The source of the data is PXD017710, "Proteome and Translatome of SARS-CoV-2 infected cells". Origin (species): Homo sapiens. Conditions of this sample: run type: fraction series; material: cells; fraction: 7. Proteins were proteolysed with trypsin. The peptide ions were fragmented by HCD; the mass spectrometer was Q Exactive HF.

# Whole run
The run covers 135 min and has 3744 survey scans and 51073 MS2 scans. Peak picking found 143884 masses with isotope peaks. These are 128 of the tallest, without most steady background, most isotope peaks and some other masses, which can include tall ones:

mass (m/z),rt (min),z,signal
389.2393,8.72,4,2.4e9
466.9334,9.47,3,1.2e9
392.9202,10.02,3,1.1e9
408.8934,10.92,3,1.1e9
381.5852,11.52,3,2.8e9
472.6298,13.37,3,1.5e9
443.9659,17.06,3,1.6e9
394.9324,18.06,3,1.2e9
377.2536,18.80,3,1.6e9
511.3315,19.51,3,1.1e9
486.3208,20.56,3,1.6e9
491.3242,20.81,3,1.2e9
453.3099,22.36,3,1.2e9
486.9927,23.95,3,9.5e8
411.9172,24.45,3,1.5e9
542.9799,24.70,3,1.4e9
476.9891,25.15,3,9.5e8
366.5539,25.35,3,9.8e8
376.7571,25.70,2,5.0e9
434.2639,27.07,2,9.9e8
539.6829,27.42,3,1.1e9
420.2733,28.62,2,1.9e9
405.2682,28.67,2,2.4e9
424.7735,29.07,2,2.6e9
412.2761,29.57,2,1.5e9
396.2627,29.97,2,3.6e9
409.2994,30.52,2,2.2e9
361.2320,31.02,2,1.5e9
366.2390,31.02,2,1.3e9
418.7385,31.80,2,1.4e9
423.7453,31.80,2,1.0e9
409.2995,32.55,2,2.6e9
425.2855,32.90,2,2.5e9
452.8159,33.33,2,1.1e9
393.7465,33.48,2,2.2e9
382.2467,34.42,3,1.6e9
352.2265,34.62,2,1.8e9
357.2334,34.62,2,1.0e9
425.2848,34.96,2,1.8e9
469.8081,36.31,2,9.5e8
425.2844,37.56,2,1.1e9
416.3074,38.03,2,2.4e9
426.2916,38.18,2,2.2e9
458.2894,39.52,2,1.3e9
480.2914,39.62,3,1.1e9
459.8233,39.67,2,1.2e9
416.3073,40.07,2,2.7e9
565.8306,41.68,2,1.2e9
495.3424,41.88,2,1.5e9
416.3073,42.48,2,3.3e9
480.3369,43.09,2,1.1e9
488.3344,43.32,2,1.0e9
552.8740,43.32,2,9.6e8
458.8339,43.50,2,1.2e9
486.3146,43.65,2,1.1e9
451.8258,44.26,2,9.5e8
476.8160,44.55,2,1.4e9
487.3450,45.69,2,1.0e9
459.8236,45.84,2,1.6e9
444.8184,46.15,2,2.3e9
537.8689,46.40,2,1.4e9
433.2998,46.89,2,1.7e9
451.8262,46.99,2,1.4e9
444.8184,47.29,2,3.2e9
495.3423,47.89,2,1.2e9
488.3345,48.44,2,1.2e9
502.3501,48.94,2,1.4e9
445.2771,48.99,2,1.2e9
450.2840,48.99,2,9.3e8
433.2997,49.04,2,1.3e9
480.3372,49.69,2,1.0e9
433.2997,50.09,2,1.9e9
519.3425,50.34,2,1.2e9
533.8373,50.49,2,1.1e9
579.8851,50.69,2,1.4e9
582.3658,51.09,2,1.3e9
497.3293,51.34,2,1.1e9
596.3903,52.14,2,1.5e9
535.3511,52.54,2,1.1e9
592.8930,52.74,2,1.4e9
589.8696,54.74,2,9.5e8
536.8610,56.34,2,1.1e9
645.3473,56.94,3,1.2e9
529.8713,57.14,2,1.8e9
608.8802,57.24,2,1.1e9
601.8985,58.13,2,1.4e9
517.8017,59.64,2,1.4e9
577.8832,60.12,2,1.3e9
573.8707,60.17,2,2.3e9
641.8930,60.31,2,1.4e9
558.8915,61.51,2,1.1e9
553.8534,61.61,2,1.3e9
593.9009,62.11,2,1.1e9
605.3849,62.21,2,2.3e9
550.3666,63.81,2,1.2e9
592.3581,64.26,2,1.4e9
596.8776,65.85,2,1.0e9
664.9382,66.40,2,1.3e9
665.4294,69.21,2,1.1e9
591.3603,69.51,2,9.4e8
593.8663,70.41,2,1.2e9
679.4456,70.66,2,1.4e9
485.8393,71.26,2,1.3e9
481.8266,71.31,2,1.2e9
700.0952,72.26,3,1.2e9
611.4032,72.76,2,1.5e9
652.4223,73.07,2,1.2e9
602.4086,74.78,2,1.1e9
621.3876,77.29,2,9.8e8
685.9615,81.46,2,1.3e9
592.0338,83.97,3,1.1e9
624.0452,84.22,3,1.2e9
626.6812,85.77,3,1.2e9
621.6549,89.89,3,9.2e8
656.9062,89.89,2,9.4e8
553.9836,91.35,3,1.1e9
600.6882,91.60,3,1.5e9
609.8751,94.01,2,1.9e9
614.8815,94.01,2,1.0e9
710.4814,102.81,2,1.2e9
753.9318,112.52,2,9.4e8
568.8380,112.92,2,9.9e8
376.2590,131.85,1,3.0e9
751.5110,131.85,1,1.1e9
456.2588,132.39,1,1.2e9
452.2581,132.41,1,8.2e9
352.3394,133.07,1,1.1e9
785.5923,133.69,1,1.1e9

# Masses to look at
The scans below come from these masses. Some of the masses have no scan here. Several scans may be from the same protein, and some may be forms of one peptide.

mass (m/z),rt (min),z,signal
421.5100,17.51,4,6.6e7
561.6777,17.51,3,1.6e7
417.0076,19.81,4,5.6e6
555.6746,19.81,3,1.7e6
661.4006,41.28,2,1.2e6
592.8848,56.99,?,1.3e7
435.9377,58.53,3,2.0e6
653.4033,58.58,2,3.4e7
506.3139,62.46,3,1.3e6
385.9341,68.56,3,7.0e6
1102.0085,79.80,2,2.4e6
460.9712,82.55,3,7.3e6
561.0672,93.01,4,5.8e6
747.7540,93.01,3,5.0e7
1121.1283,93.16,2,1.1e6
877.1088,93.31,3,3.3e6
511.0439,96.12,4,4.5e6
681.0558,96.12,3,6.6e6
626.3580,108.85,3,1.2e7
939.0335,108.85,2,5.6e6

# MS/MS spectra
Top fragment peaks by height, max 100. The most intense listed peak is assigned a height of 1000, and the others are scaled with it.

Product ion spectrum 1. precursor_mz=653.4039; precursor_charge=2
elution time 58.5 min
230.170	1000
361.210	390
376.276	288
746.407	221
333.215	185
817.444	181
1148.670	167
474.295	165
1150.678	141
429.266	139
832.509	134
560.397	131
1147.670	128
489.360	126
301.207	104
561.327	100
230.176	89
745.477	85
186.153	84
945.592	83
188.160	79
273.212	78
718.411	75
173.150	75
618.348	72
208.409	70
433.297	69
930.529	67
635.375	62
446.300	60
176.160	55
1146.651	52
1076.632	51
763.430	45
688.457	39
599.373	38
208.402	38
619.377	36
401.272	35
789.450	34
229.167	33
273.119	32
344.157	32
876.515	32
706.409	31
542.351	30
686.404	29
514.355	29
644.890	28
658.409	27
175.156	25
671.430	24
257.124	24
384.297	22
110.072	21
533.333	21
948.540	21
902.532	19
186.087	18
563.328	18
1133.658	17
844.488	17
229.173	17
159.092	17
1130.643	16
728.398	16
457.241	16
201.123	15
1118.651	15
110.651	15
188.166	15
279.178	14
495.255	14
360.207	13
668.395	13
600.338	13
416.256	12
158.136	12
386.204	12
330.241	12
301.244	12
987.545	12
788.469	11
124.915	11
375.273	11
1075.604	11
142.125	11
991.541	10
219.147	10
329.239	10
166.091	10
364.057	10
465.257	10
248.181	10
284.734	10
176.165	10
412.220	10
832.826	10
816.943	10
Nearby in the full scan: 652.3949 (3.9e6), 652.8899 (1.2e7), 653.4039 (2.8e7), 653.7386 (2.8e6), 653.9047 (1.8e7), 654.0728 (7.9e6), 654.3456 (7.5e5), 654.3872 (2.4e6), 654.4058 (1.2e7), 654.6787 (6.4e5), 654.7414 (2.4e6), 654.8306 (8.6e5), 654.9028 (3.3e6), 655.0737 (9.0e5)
Top candidate: [TMT6plex]-MLSGQALK[TMT6plex]
Chance of being right: 0.99
Ions assigned: y1 +K[TMT6plex] = 376.28, y2 +L = 489.36, y3 +A = 560.40, y4 +Q = 688.46, y5 +G = 745.48, y6 +S = 832.51, y7 +L = 945.59, b1 +[TMT6plex]-M = 361.21, b2 +L = 474.30, b3 +S = 561.33, b4 +G = 618.35, b5 +Q = 746.41, b6 +A = 817.44, b7 +L = 930.53, y4-NH3 = 671.43, b4-H2O = 600.34, b5-H2O = 728.40, a1 = 333.22, a2 = 446.30, a3 = 533.33, a5 = 718.41, a6 = 789.45, a7 = 902.53, precursor-NH3^2 = 644.89, int(GQA) = 257.12, int(SGQ) = 273.12, int(SGQA) = 344.16, int(LSGQ) = 386.20, cleaved tag = 230.17

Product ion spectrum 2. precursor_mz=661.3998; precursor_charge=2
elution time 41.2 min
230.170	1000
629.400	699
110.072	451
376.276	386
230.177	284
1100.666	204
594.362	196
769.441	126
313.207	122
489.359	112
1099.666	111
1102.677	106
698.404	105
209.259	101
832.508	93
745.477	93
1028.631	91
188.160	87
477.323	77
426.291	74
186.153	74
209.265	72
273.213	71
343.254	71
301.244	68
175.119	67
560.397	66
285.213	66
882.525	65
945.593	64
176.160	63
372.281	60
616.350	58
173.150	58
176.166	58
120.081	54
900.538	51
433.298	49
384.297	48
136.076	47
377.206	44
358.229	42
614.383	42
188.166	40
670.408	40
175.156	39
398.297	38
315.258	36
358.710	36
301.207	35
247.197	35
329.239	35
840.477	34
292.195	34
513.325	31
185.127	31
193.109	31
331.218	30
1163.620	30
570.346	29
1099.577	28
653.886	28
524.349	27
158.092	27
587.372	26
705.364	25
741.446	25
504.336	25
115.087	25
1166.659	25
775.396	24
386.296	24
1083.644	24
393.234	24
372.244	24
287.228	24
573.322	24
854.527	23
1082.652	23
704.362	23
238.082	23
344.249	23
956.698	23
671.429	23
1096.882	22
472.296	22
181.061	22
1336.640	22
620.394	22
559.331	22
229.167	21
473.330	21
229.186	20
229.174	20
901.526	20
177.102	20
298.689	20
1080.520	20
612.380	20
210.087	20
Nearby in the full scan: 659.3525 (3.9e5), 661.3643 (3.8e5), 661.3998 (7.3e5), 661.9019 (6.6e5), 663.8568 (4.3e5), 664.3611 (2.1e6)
Against scan 1, the neutral mass is about 15.99 Da heavier. The peaks in common include that scan's y1, y2, y3, y5, y6 and y7. Moved by the same mass: scan 1's b1 to 377.21.
Top candidate: [TMT6plex]-M[Oxidation]LSGQALK[TMT6plex]
Chance of being right: 0.90
Ions assigned: y1 +K[TMT6plex] = 376.28, y2 +L = 489.36, y3 +A = 560.40, y5 +GQ = 745.48, y6 +S = 832.51, y7 +L = 945.59, b1 +[TMT6plex]-M[Oxidation] = 377.21, y4-NH3 = 671.43, b2-CH4SO = 426.29, b3-CH4SO = 513.33, b4-CH4SO = 570.35, b5-CH4SO = 698.40, b6-CH4SO = 769.44, b7-CH4SO = 882.53, precursor-CH4SO^2 = 629.40, cleaved tag = 230.17

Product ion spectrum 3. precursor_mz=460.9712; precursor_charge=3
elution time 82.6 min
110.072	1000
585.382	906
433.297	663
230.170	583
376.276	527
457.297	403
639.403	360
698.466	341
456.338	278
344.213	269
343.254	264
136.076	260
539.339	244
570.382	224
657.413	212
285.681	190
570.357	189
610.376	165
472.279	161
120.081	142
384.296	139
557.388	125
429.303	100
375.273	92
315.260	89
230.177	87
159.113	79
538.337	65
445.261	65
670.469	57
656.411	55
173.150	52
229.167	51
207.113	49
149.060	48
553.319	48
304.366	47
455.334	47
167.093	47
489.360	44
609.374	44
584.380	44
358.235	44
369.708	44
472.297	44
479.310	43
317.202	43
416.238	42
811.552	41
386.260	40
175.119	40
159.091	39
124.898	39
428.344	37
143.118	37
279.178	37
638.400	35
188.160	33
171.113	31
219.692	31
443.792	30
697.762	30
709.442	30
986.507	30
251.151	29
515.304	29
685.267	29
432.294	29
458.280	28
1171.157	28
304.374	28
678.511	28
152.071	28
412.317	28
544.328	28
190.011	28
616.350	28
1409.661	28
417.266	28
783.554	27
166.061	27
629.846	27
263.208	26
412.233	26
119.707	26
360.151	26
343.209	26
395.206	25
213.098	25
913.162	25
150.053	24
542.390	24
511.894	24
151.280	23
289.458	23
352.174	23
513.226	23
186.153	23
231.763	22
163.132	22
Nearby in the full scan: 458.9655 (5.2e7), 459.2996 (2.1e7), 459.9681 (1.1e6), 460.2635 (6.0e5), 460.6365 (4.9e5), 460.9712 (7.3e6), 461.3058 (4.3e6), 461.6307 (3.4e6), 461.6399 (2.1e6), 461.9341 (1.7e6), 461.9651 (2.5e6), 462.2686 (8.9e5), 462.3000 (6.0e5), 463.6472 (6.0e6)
Top candidate: [TMT6plex]-LIELIHGK[TMT6plex]
Chance of being right: 0.99
Ions assigned: y1 +K[TMT6plex] = 376.28, y2 +G = 433.30, y3 +H = 570.36, y3^2 = 285.68, b1 +[TMT6plex]-L = 343.25, b2 +I = 456.34, b3 +E = 585.38, b4 +L = 698.47, b5 +I = 811.55, a1 = 315.26, a2 = 428.34, a3 = 557.39, a4 = 670.47, a5 = 783.55, int(IH) = 251.15, immonium H = 110.07, cleaved tag = 230.17

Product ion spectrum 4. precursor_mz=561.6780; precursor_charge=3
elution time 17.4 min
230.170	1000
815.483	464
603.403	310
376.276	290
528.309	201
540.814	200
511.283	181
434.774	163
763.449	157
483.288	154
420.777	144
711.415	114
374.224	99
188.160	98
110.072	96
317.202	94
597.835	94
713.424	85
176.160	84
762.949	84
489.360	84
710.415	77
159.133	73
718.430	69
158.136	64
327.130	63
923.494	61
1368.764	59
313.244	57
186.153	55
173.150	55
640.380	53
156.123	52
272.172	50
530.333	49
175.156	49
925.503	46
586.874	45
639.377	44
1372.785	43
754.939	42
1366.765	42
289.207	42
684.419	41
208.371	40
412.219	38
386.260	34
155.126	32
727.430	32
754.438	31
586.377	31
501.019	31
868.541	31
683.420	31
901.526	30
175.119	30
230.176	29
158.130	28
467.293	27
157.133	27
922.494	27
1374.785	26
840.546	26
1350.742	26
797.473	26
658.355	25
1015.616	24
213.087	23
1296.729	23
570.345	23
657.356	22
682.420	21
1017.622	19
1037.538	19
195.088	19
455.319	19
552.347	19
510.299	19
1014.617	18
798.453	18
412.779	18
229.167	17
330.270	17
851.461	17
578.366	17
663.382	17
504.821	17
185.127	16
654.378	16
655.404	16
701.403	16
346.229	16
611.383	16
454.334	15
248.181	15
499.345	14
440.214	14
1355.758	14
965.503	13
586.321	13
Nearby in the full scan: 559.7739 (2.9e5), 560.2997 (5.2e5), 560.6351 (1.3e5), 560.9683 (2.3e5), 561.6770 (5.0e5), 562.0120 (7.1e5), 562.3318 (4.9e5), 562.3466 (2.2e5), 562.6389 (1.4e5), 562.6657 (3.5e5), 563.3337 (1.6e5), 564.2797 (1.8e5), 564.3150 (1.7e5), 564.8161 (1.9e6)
Top candidate: [TMT6plex]-SGHK[TMT6plex]PDNIK[TMT6plex]
Chance of being right: 0.99
Ions assigned: y1 +K[TMT6plex] = 376.28, y2 +I = 489.36, y3 +N = 603.40, y4 +D = 718.43, y5 +P = 815.48, y6^2 +K[TMT6plex] = 586.87, y7^2 +H = 655.40, b1 +[TMT6plex]-S = 317.20, b2 +G = 374.22, b3 +H = 511.28, b4 +K[TMT6plex] = 868.54, b4^2 = 434.77, b6^2 +PD = 540.81, b7^2 +N = 597.84, b8^2 +I = 654.38, y3-NH3 = 586.38, y4-NH3 = 701.40, y5-H2O = 797.47, y5-NH3 = 798.45, y6-NH3^2 = 578.37, a1 = 289.21, a2 = 346.23, a3 = 483.29, a4 = 840.55, int(PDN) = 327.13, int(PDNI) = 440.21, int(GHK[TMT6plex]) = 552.35, int(K[TMT6plex]PD) = 570.35, immonium H = 110.07, cleaved tag = 230.17

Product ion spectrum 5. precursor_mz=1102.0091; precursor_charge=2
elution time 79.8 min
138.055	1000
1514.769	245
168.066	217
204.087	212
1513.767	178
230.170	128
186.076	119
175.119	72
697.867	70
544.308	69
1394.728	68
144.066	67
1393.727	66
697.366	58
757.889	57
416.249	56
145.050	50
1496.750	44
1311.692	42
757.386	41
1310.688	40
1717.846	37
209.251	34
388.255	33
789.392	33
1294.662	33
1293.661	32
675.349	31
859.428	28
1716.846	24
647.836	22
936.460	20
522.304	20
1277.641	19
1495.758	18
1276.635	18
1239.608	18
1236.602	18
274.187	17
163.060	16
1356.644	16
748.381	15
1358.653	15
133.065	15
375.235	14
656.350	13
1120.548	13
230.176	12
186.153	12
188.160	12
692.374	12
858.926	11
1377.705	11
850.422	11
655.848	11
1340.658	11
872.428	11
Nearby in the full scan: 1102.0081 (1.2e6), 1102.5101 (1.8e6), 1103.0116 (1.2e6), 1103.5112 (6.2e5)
Top candidate: [TMT6plex]-WQMN[Glycan:HexNAc2Hex3]FTVR
Chance of being right: 0.90
Ions assigned: y1 +R = 175.12, y2 +V = 274.19, y3 +T = 375.24, y4 +F = 522.30, b1 +[TMT6plex]-W = 416.25, b2 +Q = 544.31, b3 +M = 675.35, b4 +N = 789.39, b5 +F = 936.46, a1 = 388.26, ox HexNAc fragment = 138.06, ox HexNAc fragment = 144.07, ox HexNAc-2H2O = 168.07, ox HexNAc-H2O = 186.08, ox HexNAc = 204.09, Y0^2 = 655.85, Y1^2 = 757.39, Y2^2 = 858.93, Y0 = 1310.69, Y1 = 1513.77, Y2 = 1716.85, cleaved tag = 230.17, Y0^2 iso1 = 656.35, Y1^2 iso1 = 757.89, Y0 iso1 = 1311.69, Y1 iso1 = 1514.77, Y2 iso1 = 1717.85

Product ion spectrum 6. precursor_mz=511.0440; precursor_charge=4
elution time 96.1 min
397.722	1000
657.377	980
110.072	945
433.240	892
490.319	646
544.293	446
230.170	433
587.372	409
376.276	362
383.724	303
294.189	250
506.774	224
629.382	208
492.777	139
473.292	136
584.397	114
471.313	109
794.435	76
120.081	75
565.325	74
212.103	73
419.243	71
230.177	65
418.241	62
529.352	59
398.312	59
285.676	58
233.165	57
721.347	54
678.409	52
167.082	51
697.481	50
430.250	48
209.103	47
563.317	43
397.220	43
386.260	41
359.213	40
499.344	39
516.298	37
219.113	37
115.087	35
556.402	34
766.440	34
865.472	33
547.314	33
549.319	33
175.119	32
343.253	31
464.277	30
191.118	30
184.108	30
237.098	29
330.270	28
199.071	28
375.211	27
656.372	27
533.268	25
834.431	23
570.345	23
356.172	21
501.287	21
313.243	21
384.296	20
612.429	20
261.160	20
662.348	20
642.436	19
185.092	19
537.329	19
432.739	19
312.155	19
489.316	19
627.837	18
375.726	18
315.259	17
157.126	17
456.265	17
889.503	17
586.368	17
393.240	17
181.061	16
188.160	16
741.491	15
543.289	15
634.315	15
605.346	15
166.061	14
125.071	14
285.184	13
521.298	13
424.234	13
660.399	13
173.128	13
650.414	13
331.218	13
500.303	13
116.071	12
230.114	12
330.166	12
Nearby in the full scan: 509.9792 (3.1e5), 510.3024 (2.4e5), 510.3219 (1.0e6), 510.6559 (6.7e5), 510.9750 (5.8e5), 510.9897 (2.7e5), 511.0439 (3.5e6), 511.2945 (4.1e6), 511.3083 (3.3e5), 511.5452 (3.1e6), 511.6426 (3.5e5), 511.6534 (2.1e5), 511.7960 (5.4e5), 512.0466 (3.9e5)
Top candidate: [TMT6plex]-EANIHAFIESLPNK[TMT6plex]
Chance of being right: 0.99
Ions assigned: y1 +K[TMT6plex] = 376.28, y2 +N = 490.32, y3 +P = 587.37, y3^2 = 294.19, b1 +[TMT6plex]-E = 359.21, b2 +A = 430.25, b3 +N = 544.29, b4 +I = 657.38, b5 +H = 794.44, b5^2 = 397.72, b6 +A = 865.47, b6^2 = 433.24, b7^2 +F = 506.77, b8^2 +I = 563.32, b9^2 +E = 627.84, y2-NH3 = 473.29, y3-NH3 = 570.35, y3-NH3^2 = 285.68, b6-H2O^2 = 424.23, b10-H2O^2 = 662.35, a1 = 331.22, a3 = 516.30, a4 = 629.38, a5 = 766.44, int(PN-CO) = 184.11, int(AF-CO) = 191.12, int(HA) = 209.10, int(PN) = 212.10, int(AF) = 219.11, int(FI-CO) = 233.17, int(FI) = 261.16, int(IES-H2O) = 312.16, int(IES) = 330.17, int(HAF) = 356.17, immonium H = 110.07, immonium F = 120.08, cleaved tag = 230.17

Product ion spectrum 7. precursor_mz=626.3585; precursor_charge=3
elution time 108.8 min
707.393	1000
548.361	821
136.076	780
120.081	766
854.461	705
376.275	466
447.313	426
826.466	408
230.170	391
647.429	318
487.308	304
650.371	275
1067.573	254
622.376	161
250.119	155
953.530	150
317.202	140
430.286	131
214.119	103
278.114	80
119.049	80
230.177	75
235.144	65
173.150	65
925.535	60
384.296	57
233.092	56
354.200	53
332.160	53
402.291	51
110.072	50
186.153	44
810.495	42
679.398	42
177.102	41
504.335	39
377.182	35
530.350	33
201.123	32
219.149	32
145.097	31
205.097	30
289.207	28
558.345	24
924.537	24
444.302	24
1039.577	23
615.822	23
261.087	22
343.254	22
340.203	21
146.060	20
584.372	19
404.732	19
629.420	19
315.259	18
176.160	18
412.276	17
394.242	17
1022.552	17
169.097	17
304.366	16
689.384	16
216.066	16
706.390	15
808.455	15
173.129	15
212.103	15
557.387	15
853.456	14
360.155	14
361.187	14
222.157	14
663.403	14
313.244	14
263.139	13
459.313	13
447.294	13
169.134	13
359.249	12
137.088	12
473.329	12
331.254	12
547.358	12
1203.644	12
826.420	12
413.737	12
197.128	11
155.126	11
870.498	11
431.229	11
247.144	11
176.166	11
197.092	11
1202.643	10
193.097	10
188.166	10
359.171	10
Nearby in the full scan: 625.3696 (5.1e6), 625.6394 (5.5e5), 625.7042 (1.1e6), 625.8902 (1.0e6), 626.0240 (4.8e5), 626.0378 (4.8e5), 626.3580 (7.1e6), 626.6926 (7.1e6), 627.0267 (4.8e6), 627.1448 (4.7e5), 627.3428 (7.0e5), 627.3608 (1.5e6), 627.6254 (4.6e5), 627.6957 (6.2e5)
Top candidate: [TMT6plex]-SLGYGFVNYVTAK[TMT6plex]
Chance of being right: 0.99
Ions assigned: y1 +K[TMT6plex] = 376.28, y2 +A = 447.31, y3 +T = 548.36, y4 +V = 647.43, y5 +Y = 810.50, y6 +N = 924.54, b1 +[TMT6plex]-S = 317.20, b2 +L = 430.29, b3 +G = 487.31, b4 +Y = 650.37, b5 +G = 707.39, b6 +F = 854.46, b7 +V = 953.53, b8 +N = 1067.57, y1-NH3 = 359.25, y3-H2O = 530.35, y4-H2O = 629.42, b2-H2O = 412.28, b5-H2O = 689.38, a1 = 289.21, a2 = 402.29, a3 = 459.31, a4 = 622.38, a5 = 679.40, a6 = 826.47, a7 = 925.54, a8 = 1039.58, int(VT-CO) = 173.13, int(GF-CO) = 177.10, int(VT) = 201.12, int(GF) = 205.10, int(VN) = 214.12, int(FV-CO) = 219.15, int(YV-CO) = 235.14, int(FV) = 247.14, int(NY-CO) = 250.12, int(YV) = 263.14, int(NY) = 278.11, int(FVN) = 361.19, int(VNY) = 377.18, immonium F = 120.08, immonium Y = 136.08, cleaved tag = 230.17

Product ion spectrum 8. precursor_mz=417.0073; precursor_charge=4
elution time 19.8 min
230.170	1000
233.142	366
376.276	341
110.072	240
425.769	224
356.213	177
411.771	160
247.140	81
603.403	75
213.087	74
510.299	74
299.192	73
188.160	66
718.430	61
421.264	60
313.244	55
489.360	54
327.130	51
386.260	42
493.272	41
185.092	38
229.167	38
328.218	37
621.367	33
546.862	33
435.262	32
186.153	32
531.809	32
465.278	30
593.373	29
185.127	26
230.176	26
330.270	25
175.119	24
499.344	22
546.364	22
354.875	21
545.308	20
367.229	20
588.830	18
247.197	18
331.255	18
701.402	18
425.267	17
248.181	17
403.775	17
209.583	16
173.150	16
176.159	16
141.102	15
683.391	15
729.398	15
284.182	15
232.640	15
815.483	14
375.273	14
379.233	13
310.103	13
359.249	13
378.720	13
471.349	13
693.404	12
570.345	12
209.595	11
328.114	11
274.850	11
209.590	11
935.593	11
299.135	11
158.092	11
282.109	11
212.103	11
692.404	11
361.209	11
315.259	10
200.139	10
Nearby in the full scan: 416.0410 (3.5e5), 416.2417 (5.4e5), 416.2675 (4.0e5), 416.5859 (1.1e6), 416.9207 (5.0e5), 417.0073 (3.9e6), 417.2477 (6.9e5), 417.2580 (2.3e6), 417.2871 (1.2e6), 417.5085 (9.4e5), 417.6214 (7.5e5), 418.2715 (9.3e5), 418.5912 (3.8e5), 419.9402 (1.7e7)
Against scan 4, the neutral mass is about 18.01 Da lighter. Recurring here: that scan's y1, y2, y3, y4 and y5. Shifted by that mass, divided by the ion's charge: scan 4's b1 to 299.19, b2 to 356.21, b3 to 493.27, b4^2 to 425.77, b6^2 to 531.81.
Top candidate: [TMT6plex]-S[Dehydrated]GHK[TMT6plex]PDNIK[TMT6plex]
Chance of being right: 0.90
Ions assigned: y1 +K[TMT6plex] = 376.28, y2 +I = 489.36, y3 +N = 603.40, y4 +D = 718.43, y5 +P = 815.48, b1 +[TMT6plex]-S[Dehydrated] = 299.19, b2 +G = 356.21, b3 +H = 493.27, b3^2 = 247.14, b4^2 +K[TMT6plex] = 425.77, b4^3 = 284.18, b6^2 +PD = 531.81, b6^3 = 354.88, b7^2 +N = 588.83, y1-NH3 = 359.25, y2-H2O = 471.35, y4-NH3 = 701.40, a2 = 328.22, a3 = 465.28, int(PDN) = 327.13, int(K[TMT6plex]PD) = 570.35, immonium H = 110.07, cleaved tag = 230.17

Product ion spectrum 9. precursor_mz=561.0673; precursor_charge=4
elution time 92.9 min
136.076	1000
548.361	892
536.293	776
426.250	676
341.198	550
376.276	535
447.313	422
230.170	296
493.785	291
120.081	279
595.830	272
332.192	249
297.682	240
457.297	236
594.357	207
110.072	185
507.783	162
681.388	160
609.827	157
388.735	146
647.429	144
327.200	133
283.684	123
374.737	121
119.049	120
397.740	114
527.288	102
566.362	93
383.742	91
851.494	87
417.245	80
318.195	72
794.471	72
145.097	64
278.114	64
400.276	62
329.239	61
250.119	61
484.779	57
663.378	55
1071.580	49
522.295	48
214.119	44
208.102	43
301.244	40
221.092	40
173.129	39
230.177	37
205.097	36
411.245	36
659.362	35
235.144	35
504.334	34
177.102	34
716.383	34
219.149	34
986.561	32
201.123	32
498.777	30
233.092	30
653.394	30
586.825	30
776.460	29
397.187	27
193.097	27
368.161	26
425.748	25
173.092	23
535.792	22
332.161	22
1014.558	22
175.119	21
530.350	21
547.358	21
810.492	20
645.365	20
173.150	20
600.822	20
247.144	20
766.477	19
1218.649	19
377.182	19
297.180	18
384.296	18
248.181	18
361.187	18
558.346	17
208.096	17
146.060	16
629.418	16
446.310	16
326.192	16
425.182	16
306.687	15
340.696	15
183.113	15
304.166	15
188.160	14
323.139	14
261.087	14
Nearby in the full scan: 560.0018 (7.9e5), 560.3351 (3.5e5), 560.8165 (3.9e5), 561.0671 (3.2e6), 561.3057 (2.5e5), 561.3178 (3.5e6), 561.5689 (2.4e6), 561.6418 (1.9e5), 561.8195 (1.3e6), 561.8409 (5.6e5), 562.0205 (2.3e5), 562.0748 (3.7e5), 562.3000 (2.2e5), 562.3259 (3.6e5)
Against scan 7, the neutral mass is about 364.19 Da heavier. The peaks in common include that scan's y1, y2, y3, y4 and y5. Shifted by that mass: that scan's b1 to 681.39 (b5 here), b2 to 794.47 (b6 here), b3 to 851.49 (b7 here), b4 to 1014.56 (b8 here), b5 to 1071.58 (b9 here).
Top candidate: [TMT6plex]-VAGHSLGYGFVNYVTAK[TMT6plex]
Chance of being right: 0.99
Ions assigned: y1 +K[TMT6plex] = 376.28, y2 +A = 447.31, y3 +T = 548.36, y4 +V = 647.43, y5 +Y = 810.49, b1 +[TMT6plex]-V = 329.24, b2 +A = 400.28, b3 +G = 457.30, b4 +H = 594.36, b4^2 = 297.68, b5 +S = 681.39, b5^2 = 341.20, b6 +L = 794.47, b6^2 = 397.74, b7 +G = 851.49, b7^2 = 426.25, b8 +Y = 1014.56, b8^2 = 507.78, b9 +G = 1071.58, b9^2 = 536.29, b10 +F = 1218.65, b10^2 = 609.83, b11^2 +V = 659.36, b12^2 +N = 716.38, y3-H2O = 530.35, y4-H2O = 629.42, b5-H2O = 663.38, b5-H2O^2 = 332.19, b6-H2O = 776.46, b6-H2O^2 = 388.74, b7-H2O^2 = 417.25, b8-H2O^2 = 498.78, b9-H2O^2 = 527.29, b10-H2O^2 = 600.82, a1 = 301.24, a4 = 566.36, a5 = 653.39, a6 = 766.48, a8 = 986.56, int(TA-CO) = 145.10, int(TA) = 173.09, int(SL-CO) = 173.13, int(GF-CO) = 177.10, int(SL-H2O) = 183.11, int(GY-CO) = 193.10, int(SL) = 201.12, int(GF) = 205.10, int(VN) = 214.12, int(FV-CO) = 219.15, int(GY) = 221.09, int(FV) = 247.14, int(NY-CO) = 250.12, int(NY) = 278.11, int(GFV) = 304.17, int(FVN) = 361.19, int(YGF) = 368.16, int(VNY) = 377.18, int(GYGF) = 425.18, immonium H = 110.07, immonium F = 120.08, immonium Y = 136.08, cleaved tag = 230.17

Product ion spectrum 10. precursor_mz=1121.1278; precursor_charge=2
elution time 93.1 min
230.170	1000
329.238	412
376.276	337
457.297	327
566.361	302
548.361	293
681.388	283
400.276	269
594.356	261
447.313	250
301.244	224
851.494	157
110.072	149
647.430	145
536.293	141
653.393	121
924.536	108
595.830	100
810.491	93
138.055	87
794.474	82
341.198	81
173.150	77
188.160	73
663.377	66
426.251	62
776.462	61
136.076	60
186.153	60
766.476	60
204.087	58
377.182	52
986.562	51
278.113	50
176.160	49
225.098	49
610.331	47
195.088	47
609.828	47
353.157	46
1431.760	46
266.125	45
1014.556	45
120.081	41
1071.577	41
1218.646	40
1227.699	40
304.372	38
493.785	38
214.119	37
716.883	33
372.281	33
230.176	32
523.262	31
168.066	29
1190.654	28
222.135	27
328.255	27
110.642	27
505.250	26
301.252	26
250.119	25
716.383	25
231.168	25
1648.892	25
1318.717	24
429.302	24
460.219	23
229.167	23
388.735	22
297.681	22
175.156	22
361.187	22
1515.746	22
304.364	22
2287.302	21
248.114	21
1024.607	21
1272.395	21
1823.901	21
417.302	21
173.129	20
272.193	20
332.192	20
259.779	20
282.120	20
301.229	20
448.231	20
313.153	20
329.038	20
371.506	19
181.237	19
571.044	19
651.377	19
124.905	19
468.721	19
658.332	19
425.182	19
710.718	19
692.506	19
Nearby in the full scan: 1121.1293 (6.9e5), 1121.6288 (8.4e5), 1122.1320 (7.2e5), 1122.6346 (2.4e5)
Same neutral mass as scan 9, in a different charge state and at about the same time. Shared peaks include scan 9's b10, b10^2, b12^2, y1, y2, y3, y4 and y5.
Top candidate: [TMT6plex]-VAGHSLGYGFVNYVTAK[TMT6plex]
Chance of being right: 0.99
Ions assigned: y1 +K[TMT6plex] = 376.28, y2 +A = 447.31, y3 +T = 548.36, y4 +V = 647.43, y5 +Y = 810.49, y6 +N = 924.54, y9 +GFV = 1227.70, b1 +[TMT6plex]-V = 329.24, b2 +A = 400.28, b3 +G = 457.30, b4 +H = 594.36, b5 +S = 681.39, b6 +L = 794.47, b7 +G = 851.49, b8 +Y = 1014.56, b9 +G = 1071.58, b9^2 = 536.29, b10 +F = 1218.65, b10^2 = 609.83, b12 +VN = 1431.76, b12^2 = 716.38, b5-H2O = 663.38, b6-H2O = 776.46, a1 = 301.24, a2 = 372.28, a3 = 429.30, a4 = 566.36, a5 = 653.39, a6 = 766.48, a8 = 986.56, a10 = 1190.65, int(GH) = 195.09, int(VN) = 214.12, int(HS) = 225.10, int(NY-CO) = 250.12, int(AGH) = 266.13, int(NY) = 278.11, int(GHS) = 282.12, int(AGHS) = 353.16, int(FVN) = 361.19, int(VNY) = 377.18, int(GYGF) = 425.18, immonium H = 110.07, immonium F = 120.08, immonium Y = 136.08, cleaved tag = 230.17, b10^2 iso1 = 610.33, b12^2 iso1 = 716.88

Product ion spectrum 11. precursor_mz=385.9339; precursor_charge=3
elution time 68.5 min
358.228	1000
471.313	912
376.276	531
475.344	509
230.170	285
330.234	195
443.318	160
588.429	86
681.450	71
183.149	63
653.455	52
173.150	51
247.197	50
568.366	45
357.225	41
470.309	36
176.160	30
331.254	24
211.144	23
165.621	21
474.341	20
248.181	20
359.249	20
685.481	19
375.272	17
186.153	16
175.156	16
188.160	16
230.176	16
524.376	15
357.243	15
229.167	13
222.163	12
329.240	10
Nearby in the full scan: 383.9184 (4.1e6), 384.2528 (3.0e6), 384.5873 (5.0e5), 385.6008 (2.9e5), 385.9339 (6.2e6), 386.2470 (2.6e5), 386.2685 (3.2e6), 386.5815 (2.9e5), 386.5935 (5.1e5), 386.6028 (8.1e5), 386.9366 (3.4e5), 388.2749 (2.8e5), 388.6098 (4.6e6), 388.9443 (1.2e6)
Top candidate: [TMT6plex]-AGLPIVK[TMT6plex]
Chance of being right: 0.25
Competing matches: [TMT6plex]-AGLPVIK[TMT6plex] (confidence 0.25)
Two adjacent residues could be the other way round.
Ions assigned for the leading candidate: y1 +K[TMT6plex] = 376.28, y2 +V = 475.34, y3 +I = 588.43, y4 +P = 685.48, y4^3 = 229.17, b2 +[TMT6plex]-AG = 358.23, b3 +L = 471.31, b4 +P = 568.37, b5 +I = 681.45, y1-NH3 = 359.25, a2 = 330.23, a3 = 443.32, a5 = 653.46, int(LP-CO) = 183.15, int(LP) = 211.14, cleaved tag = 230.17

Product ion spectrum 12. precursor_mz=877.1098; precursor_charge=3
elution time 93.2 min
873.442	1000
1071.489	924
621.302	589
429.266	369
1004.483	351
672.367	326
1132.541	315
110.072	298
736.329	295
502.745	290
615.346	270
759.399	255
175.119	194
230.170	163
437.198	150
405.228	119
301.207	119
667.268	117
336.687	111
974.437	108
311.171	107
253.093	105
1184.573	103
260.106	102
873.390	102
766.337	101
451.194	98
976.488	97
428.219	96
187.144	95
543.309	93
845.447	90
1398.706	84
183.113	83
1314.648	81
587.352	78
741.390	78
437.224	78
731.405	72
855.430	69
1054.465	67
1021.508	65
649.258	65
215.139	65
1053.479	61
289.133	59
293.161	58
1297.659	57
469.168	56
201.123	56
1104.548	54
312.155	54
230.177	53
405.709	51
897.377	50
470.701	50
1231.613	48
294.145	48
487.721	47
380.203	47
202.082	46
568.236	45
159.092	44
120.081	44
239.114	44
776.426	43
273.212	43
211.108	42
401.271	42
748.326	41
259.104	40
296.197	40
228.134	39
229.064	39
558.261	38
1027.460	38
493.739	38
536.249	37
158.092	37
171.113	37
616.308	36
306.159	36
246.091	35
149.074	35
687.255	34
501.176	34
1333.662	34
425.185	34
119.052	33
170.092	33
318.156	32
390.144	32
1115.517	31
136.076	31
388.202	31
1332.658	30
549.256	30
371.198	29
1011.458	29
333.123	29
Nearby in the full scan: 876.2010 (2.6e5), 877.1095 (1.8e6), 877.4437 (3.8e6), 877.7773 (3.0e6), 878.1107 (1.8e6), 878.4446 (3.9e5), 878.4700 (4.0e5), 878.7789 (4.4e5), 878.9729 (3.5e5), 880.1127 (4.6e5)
Top candidate: [TMT6plex]-AQWGSNMQVTLIPTHDSEVMR
Chance of being right: 0.99
Ions assigned: y1 +R = 175.12, y2 +M = 306.16, y3 +V = 405.23, y5 +SE = 621.30, y6 +D = 736.33, y7 +H = 873.39, y7^2 = 437.20, y8 +T = 974.44, y8^2 = 487.72, y9 +P = 1071.49, y9^2 = 536.25, y10 +I = 1184.57, y11 +L = 1297.66, y12 +T = 1398.71, b1 +[TMT6plex]-A = 301.21, b2 +Q = 429.27, b3 +W = 615.35, b4 +G = 672.37, b5 +S = 759.40, b6 +N = 873.44, b7 +M = 1004.48, b8 +Q = 1132.54, b9 +V = 1231.61, b10 +T = 1332.66, y1-NH3 = 158.09, y2-NH3 = 289.13, y3-NH3 = 388.20, y9-H2O = 1053.48, y9-NH3 = 1054.47, b5-H2O = 741.39, b6-H2O = 855.43, b8-NH3 = 1115.52, b10-H2O = 1314.65, a1 = 273.21, a2 = 401.27, a3 = 587.35, a5 = 731.41, a6 = 845.45, a7 = 976.49, a8 = 1104.55, int(VT-H2O) = 183.11, int(TL-CO) = 187.14, int(VT) = 201.12, int(SN) = 202.08, int(TL) = 215.14, int(QV) = 228.13, int(TH) = 239.11, int(NM) = 246.09, int(HD) = 253.09, int(GSN) = 259.10, int(MQ) = 260.11, int(SNM) = 333.12, int(GSNM) = 390.14, int(PTHD) = 451.19, int(HDSE) = 469.17, int(PTHDSE) = 667.27, immonium H = 110.07, immonium W = 159.09, cleaved tag = 230.17, b10 iso1 = 1333.66

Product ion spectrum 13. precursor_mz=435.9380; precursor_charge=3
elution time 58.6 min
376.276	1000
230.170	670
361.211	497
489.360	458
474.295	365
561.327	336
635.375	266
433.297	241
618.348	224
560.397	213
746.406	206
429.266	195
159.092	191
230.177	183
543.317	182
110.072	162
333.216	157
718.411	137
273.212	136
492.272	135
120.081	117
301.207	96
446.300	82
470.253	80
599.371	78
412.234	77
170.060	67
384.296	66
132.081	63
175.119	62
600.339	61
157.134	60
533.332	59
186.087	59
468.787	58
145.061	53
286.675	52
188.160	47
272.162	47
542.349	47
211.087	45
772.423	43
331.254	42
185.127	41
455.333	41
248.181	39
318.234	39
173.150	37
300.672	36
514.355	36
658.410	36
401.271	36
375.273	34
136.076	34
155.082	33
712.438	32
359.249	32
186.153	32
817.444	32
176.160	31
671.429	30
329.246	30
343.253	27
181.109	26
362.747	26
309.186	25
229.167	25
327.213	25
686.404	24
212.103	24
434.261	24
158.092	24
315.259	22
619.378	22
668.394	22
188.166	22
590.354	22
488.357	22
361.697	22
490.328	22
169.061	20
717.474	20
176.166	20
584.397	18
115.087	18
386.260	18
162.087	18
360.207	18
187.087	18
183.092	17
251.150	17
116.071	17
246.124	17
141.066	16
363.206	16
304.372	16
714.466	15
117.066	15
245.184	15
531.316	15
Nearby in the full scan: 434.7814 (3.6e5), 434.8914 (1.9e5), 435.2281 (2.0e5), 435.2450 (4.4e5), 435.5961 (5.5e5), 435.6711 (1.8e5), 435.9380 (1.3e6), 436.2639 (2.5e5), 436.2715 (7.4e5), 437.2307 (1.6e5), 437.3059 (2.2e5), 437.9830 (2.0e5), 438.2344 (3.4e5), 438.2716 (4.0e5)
The same neutral mass as scan 1, in a different charge state and at about the same time. Recurring here: that scan's b2, b3, b4, b5, b6, y1, y2 and y3.
Top candidate: [TMT6plex]-MLSGQALK[TMT6plex]
Chance of being right: 0.99
Ions assigned: y1 +K[TMT6plex] = 376.28, y2 +L = 489.36, y2^2 = 245.18, y3 +A = 560.40, b1 +[TMT6plex]-M = 361.21, b2 +L = 474.30, b3 +S = 561.33, b4 +G = 618.35, b5 +Q = 746.41, b6 +A = 817.44, y1-NH3 = 359.25, y4-NH3 = 671.43, b3-H2O = 543.32, b4-H2O = 600.34, a1 = 333.22, a2 = 446.30, a3 = 533.33, a4 = 590.35, a5 = 718.41, int(SG-CO) = 117.07, int(SG) = 145.06, int(AL-CO) = 157.13, int(GQ-CO) = 158.09, int(AL) = 185.13, int(GQ) = 186.09, cleaved tag = 230.17

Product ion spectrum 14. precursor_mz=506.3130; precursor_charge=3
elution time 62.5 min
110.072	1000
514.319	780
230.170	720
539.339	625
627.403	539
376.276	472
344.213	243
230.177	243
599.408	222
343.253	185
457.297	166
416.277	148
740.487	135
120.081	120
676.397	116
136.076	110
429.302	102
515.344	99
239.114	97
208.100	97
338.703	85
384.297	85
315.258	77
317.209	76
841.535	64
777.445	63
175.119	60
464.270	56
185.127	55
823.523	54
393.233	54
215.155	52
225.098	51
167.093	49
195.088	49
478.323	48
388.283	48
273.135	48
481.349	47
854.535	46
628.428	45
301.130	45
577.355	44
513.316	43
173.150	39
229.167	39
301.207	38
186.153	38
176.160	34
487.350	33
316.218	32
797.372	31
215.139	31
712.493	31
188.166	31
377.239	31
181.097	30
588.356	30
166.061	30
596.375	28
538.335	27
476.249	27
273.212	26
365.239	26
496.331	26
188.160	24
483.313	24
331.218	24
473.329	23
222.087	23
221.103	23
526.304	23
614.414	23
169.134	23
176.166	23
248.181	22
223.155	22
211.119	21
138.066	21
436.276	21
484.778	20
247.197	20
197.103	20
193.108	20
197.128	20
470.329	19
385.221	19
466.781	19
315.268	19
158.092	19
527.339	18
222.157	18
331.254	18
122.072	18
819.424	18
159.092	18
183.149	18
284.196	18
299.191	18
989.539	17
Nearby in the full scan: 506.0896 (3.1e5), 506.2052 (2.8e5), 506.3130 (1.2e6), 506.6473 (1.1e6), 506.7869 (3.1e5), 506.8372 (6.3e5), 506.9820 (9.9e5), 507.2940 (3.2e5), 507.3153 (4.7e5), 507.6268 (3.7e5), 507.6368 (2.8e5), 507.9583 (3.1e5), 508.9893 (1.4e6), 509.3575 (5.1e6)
Top candidate: [TMT6plex]-NIGIITHYK[TMT6plex]
Chance of being right: 0.99
Ions assigned: y1 +K[TMT6plex] = 376.28, y2 +Y = 539.34, y3 +H = 676.40, y3^2 = 338.70, y4 +T = 777.45, b1 +[TMT6plex]-N = 344.21, b2 +I = 457.30, b3 +G = 514.32, b4 +I = 627.40, b5 +I = 740.49, b6 +T = 841.54, b6-H2O = 823.52, a1 = 316.22, a2 = 429.30, a4 = 599.41, a5 = 712.49, int(IT-H2O) = 197.13, int(TH-CO) = 211.12, int(IT) = 215.14, int(TH-H2O) = 221.10, int(TH) = 239.11, int(HY-CO) = 273.14, int(IGI) = 284.20, int(HY) = 301.13, immonium H = 110.07, immonium Y = 136.08, cleaved tag = 230.17

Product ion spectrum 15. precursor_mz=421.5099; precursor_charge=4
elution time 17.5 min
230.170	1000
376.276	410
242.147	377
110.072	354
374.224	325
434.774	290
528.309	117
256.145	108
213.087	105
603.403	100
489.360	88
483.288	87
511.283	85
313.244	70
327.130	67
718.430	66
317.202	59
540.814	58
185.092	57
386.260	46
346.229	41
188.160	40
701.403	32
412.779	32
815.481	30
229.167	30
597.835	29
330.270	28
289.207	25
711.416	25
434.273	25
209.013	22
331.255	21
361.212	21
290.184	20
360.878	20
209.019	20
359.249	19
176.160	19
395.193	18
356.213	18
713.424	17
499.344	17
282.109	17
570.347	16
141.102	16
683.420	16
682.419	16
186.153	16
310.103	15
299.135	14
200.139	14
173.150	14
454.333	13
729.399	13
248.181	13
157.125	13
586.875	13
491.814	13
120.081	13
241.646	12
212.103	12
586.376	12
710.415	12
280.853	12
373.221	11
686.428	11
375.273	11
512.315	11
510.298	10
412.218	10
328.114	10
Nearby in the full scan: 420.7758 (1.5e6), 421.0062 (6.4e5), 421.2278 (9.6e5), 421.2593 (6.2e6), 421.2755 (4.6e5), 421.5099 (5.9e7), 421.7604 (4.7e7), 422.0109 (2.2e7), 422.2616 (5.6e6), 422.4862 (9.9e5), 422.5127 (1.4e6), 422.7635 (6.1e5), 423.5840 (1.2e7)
The same neutral mass as scan 4, at another charge and at about the same time. Shared peaks include scan 4's b6^2, b7^2, y1, y2, y3, y4, y5 and y6^2.
Top candidate: [TMT6plex]-SGHK[TMT6plex]PDNIK[TMT6plex]
Chance of being right: 0.99
Ions assigned: y1 +K[TMT6plex] = 376.28, y2 +I = 489.36, y3 +N = 603.40, y4 +D = 718.43, y5 +P = 815.48, y6^2 +K[TMT6plex] = 586.88, b1 +[TMT6plex]-S = 317.20, b2 +G = 374.22, b3 +H = 511.28, b3^2 = 256.15, b4^2 +K[TMT6plex] = 434.77, b4^3 = 290.18, b6^2 +PD = 540.81, b6^3 = 360.88, b7^2 +N = 597.84, y1-NH3 = 359.25, y3-NH3 = 586.38, y4-NH3 = 701.40, b2-H2O = 356.21, a1 = 289.21, a2 = 346.23, a3 = 483.29, int(PD-CO) = 185.09, int(PD) = 213.09, int(PDN) = 327.13, int(K[TMT6plex]PD) = 570.35, immonium H = 110.07, cleaved tag = 230.17, b6^3 iso1 = 361.21

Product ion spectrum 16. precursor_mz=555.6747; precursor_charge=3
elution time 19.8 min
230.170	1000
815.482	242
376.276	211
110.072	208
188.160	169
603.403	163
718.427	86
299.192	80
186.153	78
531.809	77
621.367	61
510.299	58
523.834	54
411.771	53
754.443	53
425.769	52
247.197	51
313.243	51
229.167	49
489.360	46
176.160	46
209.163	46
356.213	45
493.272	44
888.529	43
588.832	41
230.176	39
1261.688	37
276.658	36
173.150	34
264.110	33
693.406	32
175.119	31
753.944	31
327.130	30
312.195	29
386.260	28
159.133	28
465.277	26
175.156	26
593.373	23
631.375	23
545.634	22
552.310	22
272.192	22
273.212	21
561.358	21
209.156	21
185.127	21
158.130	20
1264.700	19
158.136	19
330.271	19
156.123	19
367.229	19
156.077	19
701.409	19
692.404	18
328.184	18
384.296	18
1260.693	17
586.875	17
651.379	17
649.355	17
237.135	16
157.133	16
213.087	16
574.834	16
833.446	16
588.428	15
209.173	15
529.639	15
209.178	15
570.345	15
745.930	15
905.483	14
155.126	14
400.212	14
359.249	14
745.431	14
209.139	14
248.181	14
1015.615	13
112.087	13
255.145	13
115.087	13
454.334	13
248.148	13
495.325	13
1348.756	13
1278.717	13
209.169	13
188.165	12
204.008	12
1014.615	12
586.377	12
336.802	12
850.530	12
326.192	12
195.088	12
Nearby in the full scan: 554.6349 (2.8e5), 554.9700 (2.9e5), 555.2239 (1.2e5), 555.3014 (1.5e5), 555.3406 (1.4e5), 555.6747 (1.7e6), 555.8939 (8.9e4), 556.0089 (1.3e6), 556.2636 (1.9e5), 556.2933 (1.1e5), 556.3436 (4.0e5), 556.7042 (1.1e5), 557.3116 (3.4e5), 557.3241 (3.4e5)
Same neutral mass as scan 8, at another charge and at about the same time. Shared peaks include scan 8's b4^2, b6^2, b7^2, y1, y2, y3, y4 and y5.
Top candidate: [TMT6plex]-S[Dehydrated]GHK[TMT6plex]PDNIK[TMT6plex]
Chance of being right: 0.90
Ions assigned: y1 +K[TMT6plex] = 376.28, y2 +I = 489.36, y3 +N = 603.40, y4 +D = 718.43, y5 +P = 815.48, y6^2 +K[TMT6plex] = 586.88, b1 +[TMT6plex]-S[Dehydrated] = 299.19, b2 +G = 356.21, b3 +H = 493.27, b4 +K[TMT6plex] = 850.53, b4^2 = 425.77, b6^2 +PD = 531.81, b7^2 +N = 588.83, y1-NH3 = 359.25, y3-NH3 = 586.38, y4-NH3 = 701.41, a3 = 465.28, int(PDN) = 327.13, int(K[TMT6plex]PD) = 570.35, immonium H = 110.07, cleaved tag = 230.17

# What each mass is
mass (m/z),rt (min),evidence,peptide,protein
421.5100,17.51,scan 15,[TMT6plex]-SGHK[TMT6plex]PDNIK[TMT6plex],ABCB1
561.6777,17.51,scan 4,[TMT6plex]-SGHK[TMT6plex]PDNIK[TMT6plex],ABCB1
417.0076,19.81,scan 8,[TMT6plex]-S[Dehydrated]GHK[TMT6plex]PDNIK[TMT6plex],ABCB1
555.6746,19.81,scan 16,[TMT6plex]-S[Dehydrated]GHK[TMT6plex]PDNIK[TMT6plex],ABCB1
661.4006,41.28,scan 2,[TMT6plex]-M[Oxidation]LSGQALK[TMT6plex],ABCB1
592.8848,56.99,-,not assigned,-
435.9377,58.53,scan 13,[TMT6plex]-MLSGQALK[TMT6plex],ABCB1
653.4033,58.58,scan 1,[TMT6plex]-MLSGQALK[TMT6plex],ABCB1
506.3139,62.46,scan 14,[TMT6plex]-NIGIITHYK[TMT6plex],SETX
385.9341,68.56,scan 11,[TMT6plex]-AGLPIVK[TMT6plex] (only a guess),-
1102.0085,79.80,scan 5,[TMT6plex]-WQMN[Glycan:HexNAc2Hex3]FTVR,LAMP2
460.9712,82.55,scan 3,[TMT6plex]-LIELIHGK[TMT6plex],SETX
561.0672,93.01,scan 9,[TMT6plex]-VAGHSLGYGFVNYVTAK[TMT6plex],ELAVL1
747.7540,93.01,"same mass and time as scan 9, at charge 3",[TMT6plex]-VAGHSLGYGFVNYVTAK[TMT6plex],ELAVL1
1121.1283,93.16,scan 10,[TMT6plex]-VAGHSLGYGFVNYVTAK[TMT6plex],ELAVL1
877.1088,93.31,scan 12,[TMT6plex]-AQWGSNMQVTLIPTHDSEVMR,MAP1B
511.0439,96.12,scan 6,[TMT6plex]-EANIHAFIESLPNK[TMT6plex],ABCB1
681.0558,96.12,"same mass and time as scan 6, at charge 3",[TMT6plex]-EANIHAFIESLPNK[TMT6plex],ABCB1
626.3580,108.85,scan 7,[TMT6plex]-SLGYGFVNYVTAK[TMT6plex],ELAVL1
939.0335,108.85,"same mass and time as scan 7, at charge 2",[TMT6plex]-SLGYGFVNYVTAK[TMT6plex],ELAVL1

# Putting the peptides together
- Scans 1, 2, 4, 6, 8, 13, 15 and 16: 3 peptides of ATP-dependent translocase ABCB1 (ABCB1, P08183). These scans cover residues 381-389, 878-885 and 1151-1164 of its 1280 residues.
- Scans 3 and 14: 2 peptides of Probable helicase senataxin (SETX, Q7Z333). These scans cover residues 1519-1526 and 2341-2349 of its 2677 residues.
- Scans 7, 9 and 10: 2 peptides of ELAV-like protein 1 (ELAVL1, Q15717). These scans cover residues 56-72 of its 326 residues.